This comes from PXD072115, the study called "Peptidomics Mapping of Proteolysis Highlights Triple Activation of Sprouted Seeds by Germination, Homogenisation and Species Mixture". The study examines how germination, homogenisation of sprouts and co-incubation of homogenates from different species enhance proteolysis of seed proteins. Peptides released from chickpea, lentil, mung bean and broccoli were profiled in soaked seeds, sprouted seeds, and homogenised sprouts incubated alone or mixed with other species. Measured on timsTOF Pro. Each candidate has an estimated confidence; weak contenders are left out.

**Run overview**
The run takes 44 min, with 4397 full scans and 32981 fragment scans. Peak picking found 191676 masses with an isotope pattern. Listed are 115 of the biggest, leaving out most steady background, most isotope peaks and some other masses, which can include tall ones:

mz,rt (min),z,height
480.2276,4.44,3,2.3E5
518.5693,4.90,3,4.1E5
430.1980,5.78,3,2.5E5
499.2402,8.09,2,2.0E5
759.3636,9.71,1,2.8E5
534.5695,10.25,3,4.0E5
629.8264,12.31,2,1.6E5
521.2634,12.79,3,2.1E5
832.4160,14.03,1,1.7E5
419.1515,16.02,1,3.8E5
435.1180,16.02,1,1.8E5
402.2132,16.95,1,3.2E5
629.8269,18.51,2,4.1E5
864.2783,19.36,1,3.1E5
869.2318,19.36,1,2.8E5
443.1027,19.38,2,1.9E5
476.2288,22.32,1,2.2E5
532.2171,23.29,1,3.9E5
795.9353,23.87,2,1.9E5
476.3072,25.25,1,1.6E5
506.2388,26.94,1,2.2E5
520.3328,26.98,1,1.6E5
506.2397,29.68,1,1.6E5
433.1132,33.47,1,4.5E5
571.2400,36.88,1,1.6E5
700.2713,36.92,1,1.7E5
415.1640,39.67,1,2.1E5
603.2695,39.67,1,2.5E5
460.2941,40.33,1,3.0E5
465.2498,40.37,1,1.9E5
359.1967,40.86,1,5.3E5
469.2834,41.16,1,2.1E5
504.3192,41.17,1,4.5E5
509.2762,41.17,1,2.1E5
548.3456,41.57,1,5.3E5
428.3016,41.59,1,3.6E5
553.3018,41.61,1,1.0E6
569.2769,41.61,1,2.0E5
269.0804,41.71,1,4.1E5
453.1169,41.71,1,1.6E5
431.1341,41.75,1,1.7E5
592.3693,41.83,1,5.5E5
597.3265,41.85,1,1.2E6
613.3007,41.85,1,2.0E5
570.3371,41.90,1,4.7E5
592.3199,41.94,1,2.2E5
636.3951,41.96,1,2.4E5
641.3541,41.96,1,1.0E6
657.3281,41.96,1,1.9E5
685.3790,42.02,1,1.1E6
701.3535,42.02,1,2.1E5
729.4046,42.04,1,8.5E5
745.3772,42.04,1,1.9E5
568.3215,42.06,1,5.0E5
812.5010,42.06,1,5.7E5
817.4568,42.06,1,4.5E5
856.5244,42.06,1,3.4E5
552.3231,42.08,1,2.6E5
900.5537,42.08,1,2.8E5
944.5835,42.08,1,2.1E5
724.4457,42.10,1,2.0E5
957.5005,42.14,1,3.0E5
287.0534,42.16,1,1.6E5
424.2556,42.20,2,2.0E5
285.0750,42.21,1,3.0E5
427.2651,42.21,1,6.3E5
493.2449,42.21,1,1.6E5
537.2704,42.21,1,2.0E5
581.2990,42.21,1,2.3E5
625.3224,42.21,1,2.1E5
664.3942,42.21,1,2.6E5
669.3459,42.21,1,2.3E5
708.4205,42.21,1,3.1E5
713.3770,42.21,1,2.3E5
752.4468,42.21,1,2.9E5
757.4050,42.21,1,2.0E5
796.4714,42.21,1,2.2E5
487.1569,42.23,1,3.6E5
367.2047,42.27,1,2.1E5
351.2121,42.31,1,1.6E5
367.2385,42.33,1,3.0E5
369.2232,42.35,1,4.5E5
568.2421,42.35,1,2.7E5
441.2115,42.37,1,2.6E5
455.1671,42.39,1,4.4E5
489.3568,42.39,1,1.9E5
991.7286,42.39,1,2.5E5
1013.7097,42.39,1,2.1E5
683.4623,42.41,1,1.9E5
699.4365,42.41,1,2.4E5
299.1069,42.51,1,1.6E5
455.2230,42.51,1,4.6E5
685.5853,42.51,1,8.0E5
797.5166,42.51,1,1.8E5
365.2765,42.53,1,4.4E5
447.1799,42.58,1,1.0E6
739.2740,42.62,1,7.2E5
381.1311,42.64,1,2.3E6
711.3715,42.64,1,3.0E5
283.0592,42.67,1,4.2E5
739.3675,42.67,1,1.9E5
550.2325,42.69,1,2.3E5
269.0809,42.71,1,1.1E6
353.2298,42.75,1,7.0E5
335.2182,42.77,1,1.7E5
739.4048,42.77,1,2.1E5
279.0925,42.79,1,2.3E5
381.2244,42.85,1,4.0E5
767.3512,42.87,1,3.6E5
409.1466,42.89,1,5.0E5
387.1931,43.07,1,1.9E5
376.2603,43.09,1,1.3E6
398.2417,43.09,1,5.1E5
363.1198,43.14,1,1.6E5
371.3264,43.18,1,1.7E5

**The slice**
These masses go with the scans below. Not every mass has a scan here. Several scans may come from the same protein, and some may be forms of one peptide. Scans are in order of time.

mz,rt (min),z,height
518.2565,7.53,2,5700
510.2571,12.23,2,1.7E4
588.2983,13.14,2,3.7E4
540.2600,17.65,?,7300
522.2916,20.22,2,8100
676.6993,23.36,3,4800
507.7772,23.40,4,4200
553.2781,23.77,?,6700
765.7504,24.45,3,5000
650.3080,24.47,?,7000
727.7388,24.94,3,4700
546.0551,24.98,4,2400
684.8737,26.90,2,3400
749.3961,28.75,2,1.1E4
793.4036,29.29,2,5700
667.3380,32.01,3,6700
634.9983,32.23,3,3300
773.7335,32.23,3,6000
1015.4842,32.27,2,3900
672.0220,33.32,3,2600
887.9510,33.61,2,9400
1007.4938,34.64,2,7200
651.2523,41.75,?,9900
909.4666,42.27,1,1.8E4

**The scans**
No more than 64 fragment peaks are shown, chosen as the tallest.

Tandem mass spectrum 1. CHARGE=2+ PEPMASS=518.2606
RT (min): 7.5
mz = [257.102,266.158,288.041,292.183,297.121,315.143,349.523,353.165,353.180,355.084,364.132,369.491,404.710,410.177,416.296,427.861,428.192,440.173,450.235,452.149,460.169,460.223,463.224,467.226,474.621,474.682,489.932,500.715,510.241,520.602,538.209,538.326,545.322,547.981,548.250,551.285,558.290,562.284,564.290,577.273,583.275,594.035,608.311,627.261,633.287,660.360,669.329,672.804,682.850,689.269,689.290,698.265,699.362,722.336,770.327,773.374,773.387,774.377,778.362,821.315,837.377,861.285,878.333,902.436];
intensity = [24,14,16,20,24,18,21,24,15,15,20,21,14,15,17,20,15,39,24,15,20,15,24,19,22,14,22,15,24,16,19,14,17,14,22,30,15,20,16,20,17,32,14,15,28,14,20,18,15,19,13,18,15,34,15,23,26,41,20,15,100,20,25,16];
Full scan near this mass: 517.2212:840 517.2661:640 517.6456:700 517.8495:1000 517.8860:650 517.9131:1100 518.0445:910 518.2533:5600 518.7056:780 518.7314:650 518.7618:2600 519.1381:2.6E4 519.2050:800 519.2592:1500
Sequence: VVDNGTGM(+15.99)VK [0.99]
Source protein: Actin-101-like (LOC101501090, A0A1S2X9D4)
Assignments: 450.235 [y4]; 551.285 [y5]; 608.311 [y6]; 722.336 [y7]; 837.377 [y8]; 353.165 [y7-NH3^2]; 773.374 [y8-CH4SO]; 467.226 [b5-H2O]

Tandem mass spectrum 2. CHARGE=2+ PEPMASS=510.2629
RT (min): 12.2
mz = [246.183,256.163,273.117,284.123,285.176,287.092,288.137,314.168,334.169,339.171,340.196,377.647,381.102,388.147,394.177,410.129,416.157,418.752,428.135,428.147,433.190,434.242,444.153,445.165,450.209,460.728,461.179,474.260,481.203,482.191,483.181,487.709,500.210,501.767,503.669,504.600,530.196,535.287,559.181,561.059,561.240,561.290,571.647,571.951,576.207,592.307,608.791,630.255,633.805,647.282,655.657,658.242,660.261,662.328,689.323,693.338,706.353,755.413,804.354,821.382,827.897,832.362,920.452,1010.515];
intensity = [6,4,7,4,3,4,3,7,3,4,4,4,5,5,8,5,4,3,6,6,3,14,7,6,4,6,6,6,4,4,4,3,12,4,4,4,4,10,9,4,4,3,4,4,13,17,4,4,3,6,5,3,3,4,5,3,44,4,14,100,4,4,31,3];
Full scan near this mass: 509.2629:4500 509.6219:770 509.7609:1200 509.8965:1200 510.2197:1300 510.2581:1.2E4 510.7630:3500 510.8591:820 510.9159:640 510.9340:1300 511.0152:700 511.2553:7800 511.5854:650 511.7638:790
Relative to scan 1, this peptide measures about 16.00 Da lighter. Moved by the same mass: that scan's y4 to 434.242, y5 to 535.287, y6 to 592.307, y7 to 706.353, y8 to 821.382.
Sequence: VVDNGTGMVK [0.99]
Source protein: Actin-101-like (LOC101501090, A0A1S2X9D4)
Assignments: 246.183 [y2]; 434.242 [y4]; 535.287 [y5]; 592.307 [y6]; 706.353 [y7]; 821.382 [y8]; 920.452 [y9]; 460.728 [y9^2]; 314.168 [b3]; 689.323 [y7-NH3]; 804.354 [y8-NH3]; 273.117 [internal NGT]; 288.137 [internal GMV]; 388.147 [internal DNGT]

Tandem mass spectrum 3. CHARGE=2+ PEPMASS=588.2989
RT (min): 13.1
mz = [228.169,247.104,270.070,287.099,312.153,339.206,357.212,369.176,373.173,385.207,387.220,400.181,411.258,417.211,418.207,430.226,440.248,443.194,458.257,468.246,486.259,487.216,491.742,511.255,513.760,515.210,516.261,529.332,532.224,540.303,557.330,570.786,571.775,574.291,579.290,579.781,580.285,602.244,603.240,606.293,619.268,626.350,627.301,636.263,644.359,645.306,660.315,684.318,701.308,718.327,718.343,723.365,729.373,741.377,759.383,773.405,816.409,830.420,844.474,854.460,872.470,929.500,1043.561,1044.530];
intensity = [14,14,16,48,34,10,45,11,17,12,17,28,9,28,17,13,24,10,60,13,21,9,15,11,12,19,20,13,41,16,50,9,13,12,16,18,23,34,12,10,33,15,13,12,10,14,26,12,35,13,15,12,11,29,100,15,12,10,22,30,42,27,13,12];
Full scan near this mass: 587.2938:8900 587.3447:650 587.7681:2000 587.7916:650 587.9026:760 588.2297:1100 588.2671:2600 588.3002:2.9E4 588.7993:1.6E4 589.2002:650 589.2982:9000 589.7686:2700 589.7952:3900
Sequence: unassigned

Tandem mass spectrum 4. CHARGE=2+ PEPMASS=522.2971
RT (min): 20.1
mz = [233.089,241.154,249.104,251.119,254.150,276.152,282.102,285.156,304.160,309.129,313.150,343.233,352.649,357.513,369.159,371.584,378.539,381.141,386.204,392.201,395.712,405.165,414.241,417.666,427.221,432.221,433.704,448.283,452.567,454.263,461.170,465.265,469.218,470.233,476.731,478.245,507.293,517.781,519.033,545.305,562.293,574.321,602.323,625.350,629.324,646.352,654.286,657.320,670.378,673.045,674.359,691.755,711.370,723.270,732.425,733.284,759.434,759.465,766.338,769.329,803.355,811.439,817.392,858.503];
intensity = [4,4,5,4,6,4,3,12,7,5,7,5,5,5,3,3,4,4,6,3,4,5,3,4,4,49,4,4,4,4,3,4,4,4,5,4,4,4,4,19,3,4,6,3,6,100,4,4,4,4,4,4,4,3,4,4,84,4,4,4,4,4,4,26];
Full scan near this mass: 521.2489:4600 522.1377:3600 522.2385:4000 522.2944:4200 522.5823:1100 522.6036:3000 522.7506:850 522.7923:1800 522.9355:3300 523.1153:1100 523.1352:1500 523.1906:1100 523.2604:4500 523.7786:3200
Sequence: GQVITIGAER [0.99]
Source protein: a variant or close relative of Actin-101-like (LOC101501090, A0A1S2X9D4)
Assignments: 304.160 [y2]; 432.221 [y4]; 545.305 [y5]; 646.352 [y6]; 759.434 [y7]; 858.503 [y8]; 285.156 [b3]; 629.324 [y6-NH3]

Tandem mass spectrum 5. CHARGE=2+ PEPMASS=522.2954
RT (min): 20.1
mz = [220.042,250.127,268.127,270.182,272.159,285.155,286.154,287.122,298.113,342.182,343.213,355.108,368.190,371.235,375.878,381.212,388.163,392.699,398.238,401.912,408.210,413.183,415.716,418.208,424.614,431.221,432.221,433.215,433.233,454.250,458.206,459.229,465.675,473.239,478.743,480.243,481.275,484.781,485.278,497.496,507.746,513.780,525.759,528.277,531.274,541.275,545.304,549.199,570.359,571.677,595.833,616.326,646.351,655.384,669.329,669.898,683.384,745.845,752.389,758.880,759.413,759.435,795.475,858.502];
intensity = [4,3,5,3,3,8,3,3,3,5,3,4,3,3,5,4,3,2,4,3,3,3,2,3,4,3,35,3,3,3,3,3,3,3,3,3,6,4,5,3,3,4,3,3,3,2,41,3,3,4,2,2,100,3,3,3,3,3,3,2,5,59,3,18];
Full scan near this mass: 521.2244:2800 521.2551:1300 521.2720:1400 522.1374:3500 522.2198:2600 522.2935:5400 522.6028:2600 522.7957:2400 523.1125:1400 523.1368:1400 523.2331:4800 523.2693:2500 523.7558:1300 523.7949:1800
The same precursor as scan 4 and at about the same time. Shared peaks include that scan's b3, y4, y5, y6, y7 and y8.
Sequence: GQVITIGAER [0.99]
Source protein: a variant or close relative of Actin-101-like (LOC101501090, A0A1S2X9D4)
Assignments: 432.221 [y4]; 545.304 [y5]; 646.351 [y6]; 759.435 [y7]; 858.502 [y8]; 285.155 [b3]; 398.238 [b4]; 286.154 [y2-H2O]; 528.277 [y5-NH3]; 484.781 [y9-H2O^2]; 268.127 [b3-NH3]; 381.212 [b4-NH3]; 481.275 [b5-H2O]; 513.780 [prec-NH3^2]; 272.159 [internal TIG]

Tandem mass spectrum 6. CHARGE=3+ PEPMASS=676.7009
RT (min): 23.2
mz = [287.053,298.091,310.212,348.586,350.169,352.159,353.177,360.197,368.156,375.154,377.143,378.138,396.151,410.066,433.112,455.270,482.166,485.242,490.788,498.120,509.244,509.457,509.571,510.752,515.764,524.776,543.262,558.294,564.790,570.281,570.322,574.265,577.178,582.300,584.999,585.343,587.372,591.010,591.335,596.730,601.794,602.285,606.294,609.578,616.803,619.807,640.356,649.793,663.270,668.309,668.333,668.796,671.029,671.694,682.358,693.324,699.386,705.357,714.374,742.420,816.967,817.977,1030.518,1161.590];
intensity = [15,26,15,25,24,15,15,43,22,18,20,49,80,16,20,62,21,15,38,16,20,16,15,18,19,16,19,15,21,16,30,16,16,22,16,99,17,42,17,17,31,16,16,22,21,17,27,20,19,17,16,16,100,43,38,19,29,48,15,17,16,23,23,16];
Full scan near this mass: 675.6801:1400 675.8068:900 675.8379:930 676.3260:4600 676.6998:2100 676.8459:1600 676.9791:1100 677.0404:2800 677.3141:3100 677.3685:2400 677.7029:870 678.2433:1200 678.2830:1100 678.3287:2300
Sequence: EEHPVLLTEAPLNPKANR [0.90]
Source protein: Actin-101-like (LOC101501090, A0A1S2X9D4)
Assignments: 360.197 [y3]; 585.343 [y5]; 699.386 [y6]; 455.270 [y8^2]; 490.788 [y9^2]; 816.967 [y15^2]; 396.151 [b3]; 705.357 [b6]; 353.177 [b6^2]; 524.776 [b9^2]; 682.358 [y6-NH3]; 378.138 [b3-H2O]; 574.265 [b5-H2O]; 1030.518 [b9-H2O]; 515.764 [b9-H2O^2]; 368.156 [a3]; 671.029 [prec-NH3^3]; 310.212 [internal PVL]

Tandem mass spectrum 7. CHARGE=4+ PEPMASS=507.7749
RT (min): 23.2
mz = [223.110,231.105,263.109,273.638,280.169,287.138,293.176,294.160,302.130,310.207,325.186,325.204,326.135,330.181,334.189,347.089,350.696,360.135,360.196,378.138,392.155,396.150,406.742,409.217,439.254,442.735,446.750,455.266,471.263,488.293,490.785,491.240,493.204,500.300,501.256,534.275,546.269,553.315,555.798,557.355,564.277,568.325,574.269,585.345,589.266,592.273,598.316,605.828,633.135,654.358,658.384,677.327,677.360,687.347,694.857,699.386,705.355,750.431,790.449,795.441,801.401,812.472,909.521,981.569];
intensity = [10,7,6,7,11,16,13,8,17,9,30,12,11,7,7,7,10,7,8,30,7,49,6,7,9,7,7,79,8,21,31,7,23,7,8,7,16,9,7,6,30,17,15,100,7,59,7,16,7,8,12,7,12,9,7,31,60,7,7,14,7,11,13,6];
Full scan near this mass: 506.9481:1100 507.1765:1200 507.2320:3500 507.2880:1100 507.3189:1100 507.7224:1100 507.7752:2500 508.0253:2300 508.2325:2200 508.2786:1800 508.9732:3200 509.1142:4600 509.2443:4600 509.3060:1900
Same neutral mass as scan 6, in a different charge state and at about the same time. Shared peaks include scan 6's b3, b6, y3, y5, y6, y8^2 and y9^2.
Sequence: EEHPVLLTEAPLNPKANR [0.99]
Source protein: Actin-101-like (LOC101501090, A0A1S2X9D4)
Assignments: 360.196 [y3]; 488.293 [y4]; 585.345 [y5]; 293.176 [y5^2]; 699.386 [y6]; 812.472 [y7]; 406.742 [y7^2]; 909.521 [y8]; 455.266 [y8^2]; 490.785 [y9^2]; 605.828 [y11^2]; 396.150 [b3]; 493.204 [b4]; 592.273 [b5]; 705.355 [b6]; 471.263 [y4-NH3]; 568.325 [y5-NH3]; 795.441 [y7-NH3]; 446.750 [y8-NH3^2]; 378.138 [b3-H2O]; 687.347 [b6-H2O]; 564.277 [a5]; 677.360 [a6]; 325.186 [internal PLN]; 334.189 [internal HPV]

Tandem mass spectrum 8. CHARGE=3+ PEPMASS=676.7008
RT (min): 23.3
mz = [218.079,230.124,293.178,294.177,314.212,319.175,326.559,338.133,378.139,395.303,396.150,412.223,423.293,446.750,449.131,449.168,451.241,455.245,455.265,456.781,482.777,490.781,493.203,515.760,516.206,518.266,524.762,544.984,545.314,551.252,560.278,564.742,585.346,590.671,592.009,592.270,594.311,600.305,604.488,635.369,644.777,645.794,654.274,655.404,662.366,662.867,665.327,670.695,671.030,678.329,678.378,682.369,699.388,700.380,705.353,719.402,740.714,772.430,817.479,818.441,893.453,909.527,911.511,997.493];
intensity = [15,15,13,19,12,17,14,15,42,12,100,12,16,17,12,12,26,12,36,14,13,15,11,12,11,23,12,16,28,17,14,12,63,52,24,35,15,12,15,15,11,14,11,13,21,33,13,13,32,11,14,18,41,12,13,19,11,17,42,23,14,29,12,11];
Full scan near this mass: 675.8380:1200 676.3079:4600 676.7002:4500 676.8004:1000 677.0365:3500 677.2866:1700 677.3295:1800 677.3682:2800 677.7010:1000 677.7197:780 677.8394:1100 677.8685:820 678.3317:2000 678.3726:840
The same precursor as scan 6 and at about the same time. The peaks in common include that scan's b3, b6, y5, y6, y8^2 and y9^2.
Sequence: EEHPVLLTEAPLNPKANR [0.99]
Source protein: Actin-101-like (LOC101501090, A0A1S2X9D4)
Assignments: 585.346 [y5]; 293.178 [y5^2]; 699.388 [y6]; 909.527 [y8]; 455.265 [y8^2]; 490.781 [y9^2]; 662.366 [y12^2]; 544.984 [y15^3]; 590.671 [y16^3]; 396.150 [b3]; 493.203 [b4]; 592.270 [b5]; 705.353 [b6]; 818.441 [b7]; 524.762 [b9^2]; 560.278 [b10^2]; 682.369 [y6-NH3]; 446.750 [y8-NH3^2]; 378.139 [b3-H2O]; 451.241 [b8-H2O^2]; 515.760 [b9-H2O^2]; 670.695 [prec-H2O^3]; 671.030 [prec-NH3^3]; 423.293 [internal PVLL]; 545.314 [y15^3 isotope]; 662.867 [y12^2 isotope]

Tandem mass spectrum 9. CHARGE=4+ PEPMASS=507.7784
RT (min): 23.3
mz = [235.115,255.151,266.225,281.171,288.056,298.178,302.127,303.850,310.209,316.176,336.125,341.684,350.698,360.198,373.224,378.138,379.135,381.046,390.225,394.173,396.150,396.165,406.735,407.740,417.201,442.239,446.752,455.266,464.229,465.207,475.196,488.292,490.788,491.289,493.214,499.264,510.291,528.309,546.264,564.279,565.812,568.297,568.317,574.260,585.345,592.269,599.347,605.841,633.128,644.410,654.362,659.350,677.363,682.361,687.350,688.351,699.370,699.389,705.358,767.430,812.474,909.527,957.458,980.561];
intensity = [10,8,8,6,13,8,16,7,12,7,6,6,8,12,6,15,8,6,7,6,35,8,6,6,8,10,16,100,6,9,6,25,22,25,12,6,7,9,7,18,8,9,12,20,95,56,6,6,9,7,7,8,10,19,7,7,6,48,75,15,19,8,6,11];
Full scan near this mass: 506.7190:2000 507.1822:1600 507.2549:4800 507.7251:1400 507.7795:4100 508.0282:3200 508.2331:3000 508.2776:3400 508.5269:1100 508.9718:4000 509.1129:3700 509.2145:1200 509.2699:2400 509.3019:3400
The same neutral mass as scan 6, in a different charge state and at about the same time. Shared peaks include scan 6's b3, b6, y3, y5, y6, y8^2 and y9^2.
Sequence: EEHPVLLTEAPLNPKANR [0.99]
Source protein: Actin-101-like (LOC101501090, A0A1S2X9D4)
Assignments: 360.198 [y3]; 488.292 [y4]; 585.345 [y5]; 699.389 [y6]; 812.474 [y7]; 406.735 [y7^2]; 909.527 [y8]; 455.266 [y8^2]; 303.850 [y8^3]; 980.561 [y9]; 490.788 [y9^2]; 605.841 [y11^2]; 396.150 [b3]; 493.214 [b4]; 592.269 [b5]; 705.358 [b6]; 568.317 [y5-NH3]; 682.361 [y6-NH3]; 341.684 [y6-NH3^2]; 446.752 [y8-NH3^2]; 378.138 [b3-H2O]; 475.196 [b4-H2O]; 574.260 [b5-H2O]; 687.350 [b6-H2O]; 465.207 [a4]; 564.279 [a5]; 677.363 [a6]; 491.289 [y9^2 isotope]

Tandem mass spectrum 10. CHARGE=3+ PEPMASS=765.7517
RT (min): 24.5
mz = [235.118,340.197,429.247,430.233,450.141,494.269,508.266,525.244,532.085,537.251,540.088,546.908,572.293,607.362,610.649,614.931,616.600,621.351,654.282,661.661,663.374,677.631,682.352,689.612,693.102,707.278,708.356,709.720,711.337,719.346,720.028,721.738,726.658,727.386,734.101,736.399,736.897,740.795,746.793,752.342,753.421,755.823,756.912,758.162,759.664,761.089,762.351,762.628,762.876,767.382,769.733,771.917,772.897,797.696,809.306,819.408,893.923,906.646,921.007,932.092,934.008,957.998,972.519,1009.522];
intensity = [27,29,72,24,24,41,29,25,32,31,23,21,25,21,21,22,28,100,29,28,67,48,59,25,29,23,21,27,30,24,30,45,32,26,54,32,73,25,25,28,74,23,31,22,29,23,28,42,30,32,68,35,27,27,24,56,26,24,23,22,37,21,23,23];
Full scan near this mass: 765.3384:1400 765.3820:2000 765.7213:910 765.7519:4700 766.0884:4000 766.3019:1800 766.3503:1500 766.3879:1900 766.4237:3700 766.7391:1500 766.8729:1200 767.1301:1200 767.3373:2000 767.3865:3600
Sequence: RVAPEEHPVLLTEAPLNPKAN [0.90]
Source protein: Actin-101-like (LOC101501090, A0A1S2X9D4)
Assignments: 429.247 [y4]; 753.421 [y7]; 682.352 [b6]; 819.408 [b7]; 508.266 [b9^2]; 621.351 [b11^2]; 736.399 [b13^2]; 771.917 [b14^2]; 934.008 [b17^2]; 663.374 [b12-NH3^2]; 727.386 [b13-H2O^2]; 340.197 [internal NPK]

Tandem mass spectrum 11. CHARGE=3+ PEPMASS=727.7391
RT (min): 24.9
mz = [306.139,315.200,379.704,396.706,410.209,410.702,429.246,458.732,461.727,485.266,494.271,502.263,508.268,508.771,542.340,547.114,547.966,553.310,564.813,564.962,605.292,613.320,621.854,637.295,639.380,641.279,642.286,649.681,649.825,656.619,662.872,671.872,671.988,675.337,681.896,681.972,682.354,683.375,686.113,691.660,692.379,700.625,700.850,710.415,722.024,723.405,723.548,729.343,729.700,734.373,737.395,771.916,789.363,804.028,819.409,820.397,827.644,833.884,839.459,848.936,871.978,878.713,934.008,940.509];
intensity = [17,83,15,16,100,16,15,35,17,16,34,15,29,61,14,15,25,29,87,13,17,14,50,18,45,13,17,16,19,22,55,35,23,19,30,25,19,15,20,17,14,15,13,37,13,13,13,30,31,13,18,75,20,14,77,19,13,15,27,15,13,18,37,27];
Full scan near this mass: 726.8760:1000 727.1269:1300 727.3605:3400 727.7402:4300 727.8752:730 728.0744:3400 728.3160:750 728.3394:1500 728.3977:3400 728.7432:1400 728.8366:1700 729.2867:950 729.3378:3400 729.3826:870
Against scan 10, the neutral mass is about 114.04 Da lighter. Recurring here: scan 10's b6, b7, b9^2, b14^2 and b17^2. Moved by the same mass: scan 10's y4 to 315.200 (y3 here), y7 to 639.380 (y6 here).
Sequence: RVAPEEHPVLLTEAPLNPKA [0.99]
Source protein: Actin-101-like (LOC101501090, A0A1S2X9D4)
Assignments: 315.200 [y3]; 429.246 [y4]; 639.380 [y6]; 710.415 [y7]; 839.459 [y8]; 940.509 [y9]; 681.896 [y13^2]; 553.310 [b5]; 682.354 [b6]; 819.409 [b7]; 410.209 [b7^2]; 458.732 [b8^2]; 508.268 [b9^2]; 564.813 [b10^2]; 671.872 [b12^2]; 771.916 [b14^2]; 934.008 [b17^2]; 662.872 [b12-H2O^2]

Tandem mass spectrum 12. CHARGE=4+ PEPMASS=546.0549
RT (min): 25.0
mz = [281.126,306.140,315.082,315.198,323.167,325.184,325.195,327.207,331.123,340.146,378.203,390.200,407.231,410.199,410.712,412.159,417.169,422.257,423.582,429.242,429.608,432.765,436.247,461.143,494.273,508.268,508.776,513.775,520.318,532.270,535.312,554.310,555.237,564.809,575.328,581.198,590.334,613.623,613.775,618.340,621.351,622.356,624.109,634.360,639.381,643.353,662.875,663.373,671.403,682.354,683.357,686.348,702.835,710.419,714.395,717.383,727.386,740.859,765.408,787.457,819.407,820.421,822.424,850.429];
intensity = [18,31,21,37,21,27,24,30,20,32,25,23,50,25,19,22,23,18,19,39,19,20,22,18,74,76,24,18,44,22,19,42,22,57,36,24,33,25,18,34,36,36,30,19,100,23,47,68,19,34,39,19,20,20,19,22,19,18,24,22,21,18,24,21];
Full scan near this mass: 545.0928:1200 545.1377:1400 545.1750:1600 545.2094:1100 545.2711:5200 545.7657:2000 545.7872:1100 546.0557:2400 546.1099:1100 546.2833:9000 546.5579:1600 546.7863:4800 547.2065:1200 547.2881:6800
The same neutral mass as scan 11, at another charge and at about the same time. Shared peaks include that scan's b6, b7, b9^2, b10^2, y3, y4, y6 and y7.
Sequence: RVAPEEHPVLLTEAPLNPKA [0.90]
Source protein: Actin-101-like (LOC101501090, A0A1S2X9D4)
Assignments: 315.198 [y3]; 429.242 [y4]; 639.381 [y6]; 710.419 [y7]; 682.354 [b6]; 819.407 [b7]; 508.268 [b9^2]; 564.809 [b10^2]; 621.351 [b11^2]; 622.356 [y6-NH3]; 822.424 [y8-NH3]; 575.328 [y11-NH3^2]; 662.875 [b12-H2O^2]; 727.386 [b13-H2O^2]; 325.184 [internal PLN]; 663.373 [b12-H2O^2 isotope]

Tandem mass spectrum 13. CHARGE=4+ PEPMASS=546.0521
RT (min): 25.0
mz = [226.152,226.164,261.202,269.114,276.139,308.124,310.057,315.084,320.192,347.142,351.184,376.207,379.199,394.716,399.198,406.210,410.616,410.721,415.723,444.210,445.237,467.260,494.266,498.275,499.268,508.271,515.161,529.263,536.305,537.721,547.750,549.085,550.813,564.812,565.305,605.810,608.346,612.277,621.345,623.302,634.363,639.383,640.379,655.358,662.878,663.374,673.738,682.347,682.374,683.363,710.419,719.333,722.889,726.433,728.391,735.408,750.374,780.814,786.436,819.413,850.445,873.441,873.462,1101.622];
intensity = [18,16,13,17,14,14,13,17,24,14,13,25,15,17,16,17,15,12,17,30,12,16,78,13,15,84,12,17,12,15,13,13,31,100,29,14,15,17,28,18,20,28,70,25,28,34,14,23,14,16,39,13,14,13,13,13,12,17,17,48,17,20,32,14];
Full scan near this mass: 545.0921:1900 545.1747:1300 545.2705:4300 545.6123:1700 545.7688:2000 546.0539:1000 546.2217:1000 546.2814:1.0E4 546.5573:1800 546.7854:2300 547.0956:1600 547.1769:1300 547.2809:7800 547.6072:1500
The same precursor as scan 12 and at about the same time. Recurring here: that scan's b6, b7, b9^2, b10^2, b11^2, y6 and y7.
Sequence: RVAPEEHPVLLTEAPLNPKA [0.90]
Source protein: Actin-101-like (LOC101501090, A0A1S2X9D4)
Assignments: 639.383 [y6]; 320.192 [y6^2]; 710.419 [y7]; 682.347 [b6]; 819.413 [b7]; 508.271 [b9^2]; 564.812 [b10^2]; 621.345 [b11^2]; 655.358 [b18^3]; 499.268 [b9-H2O^2]; 662.878 [b12-H2O^2]; 663.374 [b12-NH3^2]

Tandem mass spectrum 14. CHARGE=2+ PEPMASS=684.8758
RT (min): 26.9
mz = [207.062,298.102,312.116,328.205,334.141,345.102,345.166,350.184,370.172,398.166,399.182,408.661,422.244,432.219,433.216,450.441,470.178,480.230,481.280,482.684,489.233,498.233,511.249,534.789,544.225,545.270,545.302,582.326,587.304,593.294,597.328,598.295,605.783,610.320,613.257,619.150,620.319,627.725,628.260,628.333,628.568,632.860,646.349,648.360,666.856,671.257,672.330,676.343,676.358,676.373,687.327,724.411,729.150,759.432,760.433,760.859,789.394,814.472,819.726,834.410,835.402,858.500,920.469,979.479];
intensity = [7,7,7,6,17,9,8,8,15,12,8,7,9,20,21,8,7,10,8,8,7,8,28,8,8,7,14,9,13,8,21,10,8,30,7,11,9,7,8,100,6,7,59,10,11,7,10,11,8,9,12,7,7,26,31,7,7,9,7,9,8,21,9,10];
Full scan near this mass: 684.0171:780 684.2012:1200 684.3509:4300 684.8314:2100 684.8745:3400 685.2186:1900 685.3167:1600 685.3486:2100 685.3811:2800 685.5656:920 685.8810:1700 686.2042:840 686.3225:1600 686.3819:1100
Compared with scan 4, the neutral mass is about 325.16 Da heavier. Recurring here: that scan's y4, y5, y6, y7 and y8. Shifted by that mass: that scan's b3 to 610.320 (b6 here).
Sequence: LPDGQVITIGAER [0.99]
Source protein: a variant or close relative of Actin-101-like (LOC101501090, A0A1S2X9D4)
Assignments: 432.219 [y4]; 545.302 [y5]; 646.349 [y6]; 759.432 [y7]; 858.500 [y8]; 628.333 [y12^2]; 511.249 [b5]; 610.320 [b6]; 593.294 [b6-NH3]; 582.326 [a6]; 676.358 [prec-NH3^2]; 398.166 [internal PDGQ]

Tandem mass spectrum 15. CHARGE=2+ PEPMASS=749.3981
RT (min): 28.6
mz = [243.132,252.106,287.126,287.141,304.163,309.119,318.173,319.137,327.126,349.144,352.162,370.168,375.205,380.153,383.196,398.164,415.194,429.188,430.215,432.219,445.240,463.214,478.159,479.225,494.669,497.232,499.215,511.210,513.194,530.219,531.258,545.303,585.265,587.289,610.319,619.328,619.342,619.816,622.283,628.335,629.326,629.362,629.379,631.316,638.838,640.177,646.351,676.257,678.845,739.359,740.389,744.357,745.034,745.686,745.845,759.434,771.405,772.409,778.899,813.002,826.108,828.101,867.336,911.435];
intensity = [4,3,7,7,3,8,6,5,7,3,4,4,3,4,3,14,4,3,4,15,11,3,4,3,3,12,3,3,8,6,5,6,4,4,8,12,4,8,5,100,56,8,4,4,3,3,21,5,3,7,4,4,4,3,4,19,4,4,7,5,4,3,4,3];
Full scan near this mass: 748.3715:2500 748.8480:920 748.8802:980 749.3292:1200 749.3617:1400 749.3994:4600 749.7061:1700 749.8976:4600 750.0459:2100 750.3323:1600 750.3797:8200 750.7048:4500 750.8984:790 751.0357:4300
Against scan 14, the neutral mass is about 129.04 Da heavier. Shared peaks include that scan's y4, y5, y6, y7 and y12^2. Moved by the same mass: scan 14's b6 to 739.359 (b7 here).
Sequence: ELPDGQVITIGAER [0.99]
Source protein: a variant or close relative of Actin-101-like (LOC101501090, A0A1S2X9D4)
Assignments: 304.163 [y2]; 432.219 [y4]; 545.303 [y5]; 646.351 [y6]; 759.434 [y7]; 628.335 [y12^2]; 243.132 [b2]; 739.359 [b7]; 415.194 [y4-NH3]; 629.326 [y6-NH3]; 619.328 [y12-H2O^2]; 619.816 [y12-NH3^2]; 622.283 [b6-H2O]; 740.389 [prec-H2O^2]; 398.164 [internal PDGQ]; 497.232 [internal PDGQV]; 610.319 [internal PDGQVI]

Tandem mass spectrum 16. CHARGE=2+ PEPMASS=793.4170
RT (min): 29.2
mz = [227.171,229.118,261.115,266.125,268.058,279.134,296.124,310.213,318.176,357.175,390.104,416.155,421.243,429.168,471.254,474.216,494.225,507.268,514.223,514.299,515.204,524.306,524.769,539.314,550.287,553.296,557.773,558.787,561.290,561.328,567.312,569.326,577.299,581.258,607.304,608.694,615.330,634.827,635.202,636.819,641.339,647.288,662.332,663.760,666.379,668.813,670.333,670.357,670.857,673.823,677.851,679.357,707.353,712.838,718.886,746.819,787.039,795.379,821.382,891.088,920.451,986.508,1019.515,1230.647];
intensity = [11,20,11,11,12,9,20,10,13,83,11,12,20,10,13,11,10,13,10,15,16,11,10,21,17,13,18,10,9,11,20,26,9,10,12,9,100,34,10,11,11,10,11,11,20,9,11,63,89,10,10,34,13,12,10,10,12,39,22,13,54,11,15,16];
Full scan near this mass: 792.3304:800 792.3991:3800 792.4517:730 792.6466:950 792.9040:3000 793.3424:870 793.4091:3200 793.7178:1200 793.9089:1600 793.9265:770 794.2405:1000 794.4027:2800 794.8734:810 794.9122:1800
Sequence: DIQPLVVDNGTGMVK [0.90]
Source protein: Actin-101-like (LOC101501090, A0A1S2X9D4)
Assignments: 821.382 [y8]; 920.451 [y9]; 1019.515 [y10]; 615.330 [y12^2]; 679.357 [y13^2]; 229.118 [b2]; 357.175 [b3]; 567.312 [b5]; 666.379 [b6]; 670.357 [y13-H2O^2]; 550.287 [b5-NH3]; 539.314 [a5]; 310.213 [internal PLV]; 524.306 [internal PLVVD]; 670.857 [y13-H2O^2 isotope]

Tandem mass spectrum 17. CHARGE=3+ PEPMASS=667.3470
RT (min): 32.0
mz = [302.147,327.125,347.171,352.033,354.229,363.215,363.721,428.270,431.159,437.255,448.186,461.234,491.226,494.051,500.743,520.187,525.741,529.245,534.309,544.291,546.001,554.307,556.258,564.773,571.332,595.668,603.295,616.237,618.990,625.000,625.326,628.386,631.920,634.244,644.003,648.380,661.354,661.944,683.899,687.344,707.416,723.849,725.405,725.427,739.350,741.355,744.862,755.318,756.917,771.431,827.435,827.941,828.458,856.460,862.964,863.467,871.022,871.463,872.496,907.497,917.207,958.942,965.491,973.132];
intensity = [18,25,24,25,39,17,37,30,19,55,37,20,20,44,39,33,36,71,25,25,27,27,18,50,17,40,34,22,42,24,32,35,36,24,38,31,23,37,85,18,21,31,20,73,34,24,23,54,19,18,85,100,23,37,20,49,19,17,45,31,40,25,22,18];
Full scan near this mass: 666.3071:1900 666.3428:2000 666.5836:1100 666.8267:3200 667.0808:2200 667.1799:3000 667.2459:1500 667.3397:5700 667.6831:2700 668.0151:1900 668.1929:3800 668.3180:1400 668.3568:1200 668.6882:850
Sequence: AGFAGDDAPRAVFPSIVGRP [0.90]
Source protein: a variant or close relative of Actin-101-like (LOC101501090, A0A1S2X9D4)
Assignments: 725.427 [y7]; 363.215 [y7^2]; 872.496 [y8]; 648.380 [y12^2]; 683.899 [y13^2]; 827.435 [y16^2]; 347.171 [b4]; 634.244 [b7]; 564.773 [b12^2]; 707.416 [y7-H2O]; 616.237 [b7-H2O]; 556.258 [b12-NH3^2]; 571.332 [internal PRAVF]; 827.941 [y16^2 isotope]

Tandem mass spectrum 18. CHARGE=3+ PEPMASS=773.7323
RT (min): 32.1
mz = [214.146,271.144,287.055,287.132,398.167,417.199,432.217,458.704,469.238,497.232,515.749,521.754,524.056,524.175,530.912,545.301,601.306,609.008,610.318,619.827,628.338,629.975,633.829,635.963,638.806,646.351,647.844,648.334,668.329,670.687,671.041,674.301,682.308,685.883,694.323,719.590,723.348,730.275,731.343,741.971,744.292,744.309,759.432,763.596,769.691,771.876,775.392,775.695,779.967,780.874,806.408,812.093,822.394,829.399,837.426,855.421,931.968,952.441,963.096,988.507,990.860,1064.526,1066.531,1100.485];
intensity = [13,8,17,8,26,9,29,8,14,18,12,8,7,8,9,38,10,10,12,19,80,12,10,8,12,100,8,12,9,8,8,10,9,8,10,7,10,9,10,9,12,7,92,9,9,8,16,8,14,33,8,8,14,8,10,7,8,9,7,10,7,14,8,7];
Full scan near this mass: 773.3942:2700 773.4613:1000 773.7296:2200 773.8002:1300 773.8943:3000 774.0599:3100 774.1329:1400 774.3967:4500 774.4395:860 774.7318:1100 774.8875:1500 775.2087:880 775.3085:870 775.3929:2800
Compared with scan 15, the neutral mass is about 821.39 Da heavier. Shared peaks include that scan's y4, y6, y7 and y12^2. Moved by the same mass: that scan's b2 to 1064.526 (b9 here).
Sequence: SSIEKNYELPDGQVITIGAER [0.90]
Source protein: a variant or close relative of Actin-101-like (LOC101501090, A0A1S2X9D4)
Assignments: 432.217 [y4]; 646.351 [y6]; 759.432 [y7]; 628.338 [y12^2]; 417.199 [b4]; 545.301 [b5]; 822.394 [b7]; 1064.526 [b9]; 638.806 [b11^2]; 731.343 [b13^2]; 780.874 [b14^2]; 837.426 [b15^2]; 287.132 [y2-NH3]; 619.827 [y12-NH3^2]; 771.876 [b14-H2O^2]; 398.167 [internal PDGQ]; 497.232 [internal PDGQV]; 610.318 [internal PDGQVI]

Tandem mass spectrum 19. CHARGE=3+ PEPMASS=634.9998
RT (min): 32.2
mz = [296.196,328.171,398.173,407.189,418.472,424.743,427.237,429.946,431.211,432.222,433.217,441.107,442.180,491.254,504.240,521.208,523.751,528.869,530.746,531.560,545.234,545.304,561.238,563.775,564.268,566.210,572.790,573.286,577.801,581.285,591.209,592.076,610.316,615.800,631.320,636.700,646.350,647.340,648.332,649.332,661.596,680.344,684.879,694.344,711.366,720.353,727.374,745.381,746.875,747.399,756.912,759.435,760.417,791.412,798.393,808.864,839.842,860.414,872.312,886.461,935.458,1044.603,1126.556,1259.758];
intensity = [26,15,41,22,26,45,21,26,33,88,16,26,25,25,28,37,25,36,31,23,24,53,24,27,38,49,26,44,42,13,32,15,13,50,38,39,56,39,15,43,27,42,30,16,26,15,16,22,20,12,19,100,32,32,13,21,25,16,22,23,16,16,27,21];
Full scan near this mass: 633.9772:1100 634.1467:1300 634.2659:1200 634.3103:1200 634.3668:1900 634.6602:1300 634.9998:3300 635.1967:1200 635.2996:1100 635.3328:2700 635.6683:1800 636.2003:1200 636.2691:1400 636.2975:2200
Against scan 15, this peptide measures about 405.20 Da heavier. Shared peaks include scan 15's y4, y5, y6 and y7. Shifted by that mass: that scan's b2 to 648.332 (b5 here).
Sequence: KNYELPDGQVITIGAER [0.99]
Source protein: a variant or close relative of Actin-101-like (LOC101501090, A0A1S2X9D4)
Assignments: 432.222 [y4]; 545.304 [y5]; 646.350 [y6]; 759.435 [y7]; 684.879 [y13^2]; 648.332 [b5]; 745.381 [b6]; 860.414 [b7]; 572.790 [b10^2]; 631.320 [b5-NH3]; 727.374 [b6-H2O]; 1126.556 [b10-H2O]; 563.775 [b10-H2O^2]; 564.268 [b10-NH3^2]; 791.412 [b15-H2O^2]; 610.316 [internal PDGQVI]

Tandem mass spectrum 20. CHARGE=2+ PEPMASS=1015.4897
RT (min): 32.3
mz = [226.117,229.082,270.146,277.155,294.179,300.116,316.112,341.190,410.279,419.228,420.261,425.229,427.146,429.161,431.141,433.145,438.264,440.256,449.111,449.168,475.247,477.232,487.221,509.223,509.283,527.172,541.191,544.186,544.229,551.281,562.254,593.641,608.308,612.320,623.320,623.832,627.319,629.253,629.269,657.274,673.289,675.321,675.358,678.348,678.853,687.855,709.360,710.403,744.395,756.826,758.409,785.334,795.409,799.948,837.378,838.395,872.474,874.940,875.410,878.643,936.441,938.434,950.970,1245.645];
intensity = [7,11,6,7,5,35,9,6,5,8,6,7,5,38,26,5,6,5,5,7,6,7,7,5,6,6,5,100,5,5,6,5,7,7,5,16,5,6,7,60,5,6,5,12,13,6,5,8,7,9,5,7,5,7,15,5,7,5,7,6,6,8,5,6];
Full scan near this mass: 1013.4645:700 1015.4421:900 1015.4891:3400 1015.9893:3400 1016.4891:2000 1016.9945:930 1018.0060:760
Against scan 1, this peptide measures about 994.46 Da heavier. The peaks in common include that scan's y5, y6 and y8.
Sequence: (+42.01)-ADAEDIQPLVVDNGTGM(+15.99)VK [0.99]
Source protein: Actin-101-like (LOC101501090, A0A1S2X9D4)
Assignments: 551.281 [y5]; 608.308 [y6]; 837.378 [y8]; 936.441 [y9]; 1245.645 [y12]; 623.320 [y12^2]; 229.082 [b2]; 300.116 [b3]; 429.161 [b4]; 544.186 [b5]; 657.274 [b6]; 785.334 [b7]; 678.348 [y13-H2O^2]; 678.853 [y13-NH3^2]; 226.117 [internal QP]; 316.112 [internal DAE]; 431.141 [internal DAED]

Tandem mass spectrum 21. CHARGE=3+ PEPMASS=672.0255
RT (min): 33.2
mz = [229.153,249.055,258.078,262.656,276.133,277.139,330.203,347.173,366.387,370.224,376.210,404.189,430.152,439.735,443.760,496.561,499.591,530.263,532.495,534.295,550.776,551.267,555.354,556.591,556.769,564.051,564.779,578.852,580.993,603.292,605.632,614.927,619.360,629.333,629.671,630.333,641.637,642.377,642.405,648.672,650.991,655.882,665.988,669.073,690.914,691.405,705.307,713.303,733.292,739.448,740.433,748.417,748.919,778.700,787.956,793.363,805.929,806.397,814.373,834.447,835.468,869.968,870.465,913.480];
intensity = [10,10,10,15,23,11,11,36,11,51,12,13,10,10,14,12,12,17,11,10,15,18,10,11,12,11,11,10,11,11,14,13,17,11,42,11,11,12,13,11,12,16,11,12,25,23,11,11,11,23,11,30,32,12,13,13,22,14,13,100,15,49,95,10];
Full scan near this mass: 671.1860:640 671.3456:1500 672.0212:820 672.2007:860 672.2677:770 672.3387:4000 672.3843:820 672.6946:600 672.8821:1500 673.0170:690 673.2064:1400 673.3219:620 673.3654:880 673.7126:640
Sequence: AGFAGDDAPRAVFPSIIGRP [0.90]
Source protein: Actin-101-like (LOC101501090, A0A1S2X9D4)
Assignments: 555.354 [y5]; 642.405 [y6]; 739.448 [y7]; 370.224 [y7^2]; 443.760 [y8^2]; 690.914 [y13^2]; 748.417 [y14^2]; 805.929 [y15^2]; 834.447 [y16^2]; 869.968 [y17^2]; 629.333 [y18^3]; 276.133 [b3]; 347.173 [b4]; 404.189 [b5]; 564.779 [b12^2]; 748.919 [y14^2 isotope]; 870.465 [y17^2 isotope]

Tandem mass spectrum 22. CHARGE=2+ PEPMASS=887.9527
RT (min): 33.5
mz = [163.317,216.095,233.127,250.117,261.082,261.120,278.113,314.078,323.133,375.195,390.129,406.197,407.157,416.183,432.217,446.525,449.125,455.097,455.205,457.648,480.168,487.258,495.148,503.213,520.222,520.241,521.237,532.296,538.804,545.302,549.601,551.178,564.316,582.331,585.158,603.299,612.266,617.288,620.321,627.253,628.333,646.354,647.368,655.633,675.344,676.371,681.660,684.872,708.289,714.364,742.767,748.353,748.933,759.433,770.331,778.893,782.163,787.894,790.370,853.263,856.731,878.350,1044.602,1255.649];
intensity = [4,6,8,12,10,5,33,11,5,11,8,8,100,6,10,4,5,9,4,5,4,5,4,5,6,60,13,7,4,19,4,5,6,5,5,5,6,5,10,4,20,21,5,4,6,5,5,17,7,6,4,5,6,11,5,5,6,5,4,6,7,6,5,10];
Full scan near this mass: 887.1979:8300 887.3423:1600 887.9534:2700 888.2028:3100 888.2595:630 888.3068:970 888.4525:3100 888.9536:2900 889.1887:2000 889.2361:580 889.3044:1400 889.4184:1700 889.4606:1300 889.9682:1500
Relative to scan 19, this peptide measures about 128.09 Da lighter. Shared peaks include that scan's y4, y5, y6, y7 and y13^2. Moved by the same mass: that scan's b5 to 520.241 (b4 here), b6 to 617.288 (b5 here).
Sequence: NYELPDGQVITIGAER [0.99]
Source protein: a variant or close relative of Actin-101-like (LOC101501090, A0A1S2X9D4)
Assignments: 375.195 [y3]; 432.217 [y4]; 545.302 [y5]; 646.354 [y6]; 759.433 [y7]; 1255.649 [y12]; 628.333 [y12^2]; 684.872 [y13^2]; 278.113 [b2]; 407.157 [b3]; 520.241 [b4]; 617.288 [b5]; 676.371 [y13-NH3^2]; 261.082 [b2-NH3]; 390.129 [b3-NH3]; 503.213 [b4-NH3]; 250.117 [a2]; 406.197 [internal YEL]

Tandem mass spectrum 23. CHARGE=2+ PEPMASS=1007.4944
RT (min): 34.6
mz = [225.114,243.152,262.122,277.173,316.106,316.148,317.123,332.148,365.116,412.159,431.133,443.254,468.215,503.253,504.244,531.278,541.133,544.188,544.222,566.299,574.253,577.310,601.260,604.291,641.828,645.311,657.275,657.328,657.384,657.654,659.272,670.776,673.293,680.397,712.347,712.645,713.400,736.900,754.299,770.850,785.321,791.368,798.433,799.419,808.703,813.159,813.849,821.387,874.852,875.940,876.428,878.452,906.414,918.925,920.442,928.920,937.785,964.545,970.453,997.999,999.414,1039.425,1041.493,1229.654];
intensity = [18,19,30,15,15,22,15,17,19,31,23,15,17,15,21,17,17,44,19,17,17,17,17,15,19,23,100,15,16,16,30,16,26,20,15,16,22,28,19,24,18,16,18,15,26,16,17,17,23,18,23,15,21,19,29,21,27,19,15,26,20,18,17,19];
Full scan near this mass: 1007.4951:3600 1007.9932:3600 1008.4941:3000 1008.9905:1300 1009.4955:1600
Against scan 20, this peptide measures about 15.99 Da lighter. Recurring here: scan 20's b5, b6 and b7. Moved by the same mass: that scan's y8 to 821.387, y9 to 920.442, y12 to 1229.654.
Sequence: (+42.01)-ADAEDIQPLVVDNGTGMVK [0.90]
Source protein: Actin-101-like (LOC101501090, A0A1S2X9D4)
Assignments: 821.387 [y8]; 920.442 [y9]; 1229.654 [y12]; 544.188 [b5]; 657.275 [b6]; 785.321 [b7]

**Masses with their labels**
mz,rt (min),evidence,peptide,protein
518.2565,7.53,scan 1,VVDNGTGM(+15.99)VK,Actin-101-like (A0A1S2X9D4)
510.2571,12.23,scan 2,VVDNGTGMVK,Actin-101-like (A0A1S2X9D4)
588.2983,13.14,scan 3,not assigned,-
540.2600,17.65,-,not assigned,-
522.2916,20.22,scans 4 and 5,GQVITIGAER,a variant or close relative of Actin-101-like (A0A1S2X9D4)
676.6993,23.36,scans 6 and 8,EEHPVLLTEAPLNPKANR,Actin-101-like (A0A1S2X9D4)
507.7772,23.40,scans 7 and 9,EEHPVLLTEAPLNPKANR,Actin-101-like (A0A1S2X9D4)
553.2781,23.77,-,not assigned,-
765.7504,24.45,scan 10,RVAPEEHPVLLTEAPLNPKAN,Actin-101-like (A0A1S2X9D4)
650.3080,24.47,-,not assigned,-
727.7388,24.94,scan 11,RVAPEEHPVLLTEAPLNPKA,Actin-101-like (A0A1S2X9D4)
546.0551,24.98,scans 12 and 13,RVAPEEHPVLLTEAPLNPKA,Actin-101-like (A0A1S2X9D4)
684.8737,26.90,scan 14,LPDGQVITIGAER,a variant or close relative of Actin-101-like (A0A1S2X9D4)
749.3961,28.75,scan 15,ELPDGQVITIGAER,a variant or close relative of Actin-101-like (A0A1S2X9D4)
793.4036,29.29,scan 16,DIQPLVVDNGTGMVK,Actin-101-like (A0A1S2X9D4)
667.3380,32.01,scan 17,AGFAGDDAPRAVFPSIVGRP,a variant or close relative of Actin-101-like (A0A1S2X9D4)
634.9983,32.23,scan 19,KNYELPDGQVITIGAER,a variant or close relative of Actin-101-like (A0A1S2X9D4)
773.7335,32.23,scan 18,SSIEKNYELPDGQVITIGAER,a variant or close relative of Actin-101-like (A0A1S2X9D4)
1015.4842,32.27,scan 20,(+42.01)-ADAEDIQPLVVDNGTGM(+15.99)VK,Actin-101-like (A0A1S2X9D4)
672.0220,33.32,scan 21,AGFAGDDAPRAVFPSIIGRP,Actin-101-like (A0A1S2X9D4)
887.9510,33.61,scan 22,NYELPDGQVITIGAER,a variant or close relative of Actin-101-like (A0A1S2X9D4)
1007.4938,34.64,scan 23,(+42.01)-ADAEDIQPLVVDNGTGMVK,Actin-101-like (A0A1S2X9D4)
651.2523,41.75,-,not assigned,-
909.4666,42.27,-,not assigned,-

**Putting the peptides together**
- Scans 1, 2, 4, 5, 6, 7, 8, 9, 10, 11, 12, 13, 14, 15, 16, 17, 18, 19, 20, 21, 22 and 23: 14 peptides of Actin-101-like (LOC101501090, A0A1S2X9D4) or of its close relatives.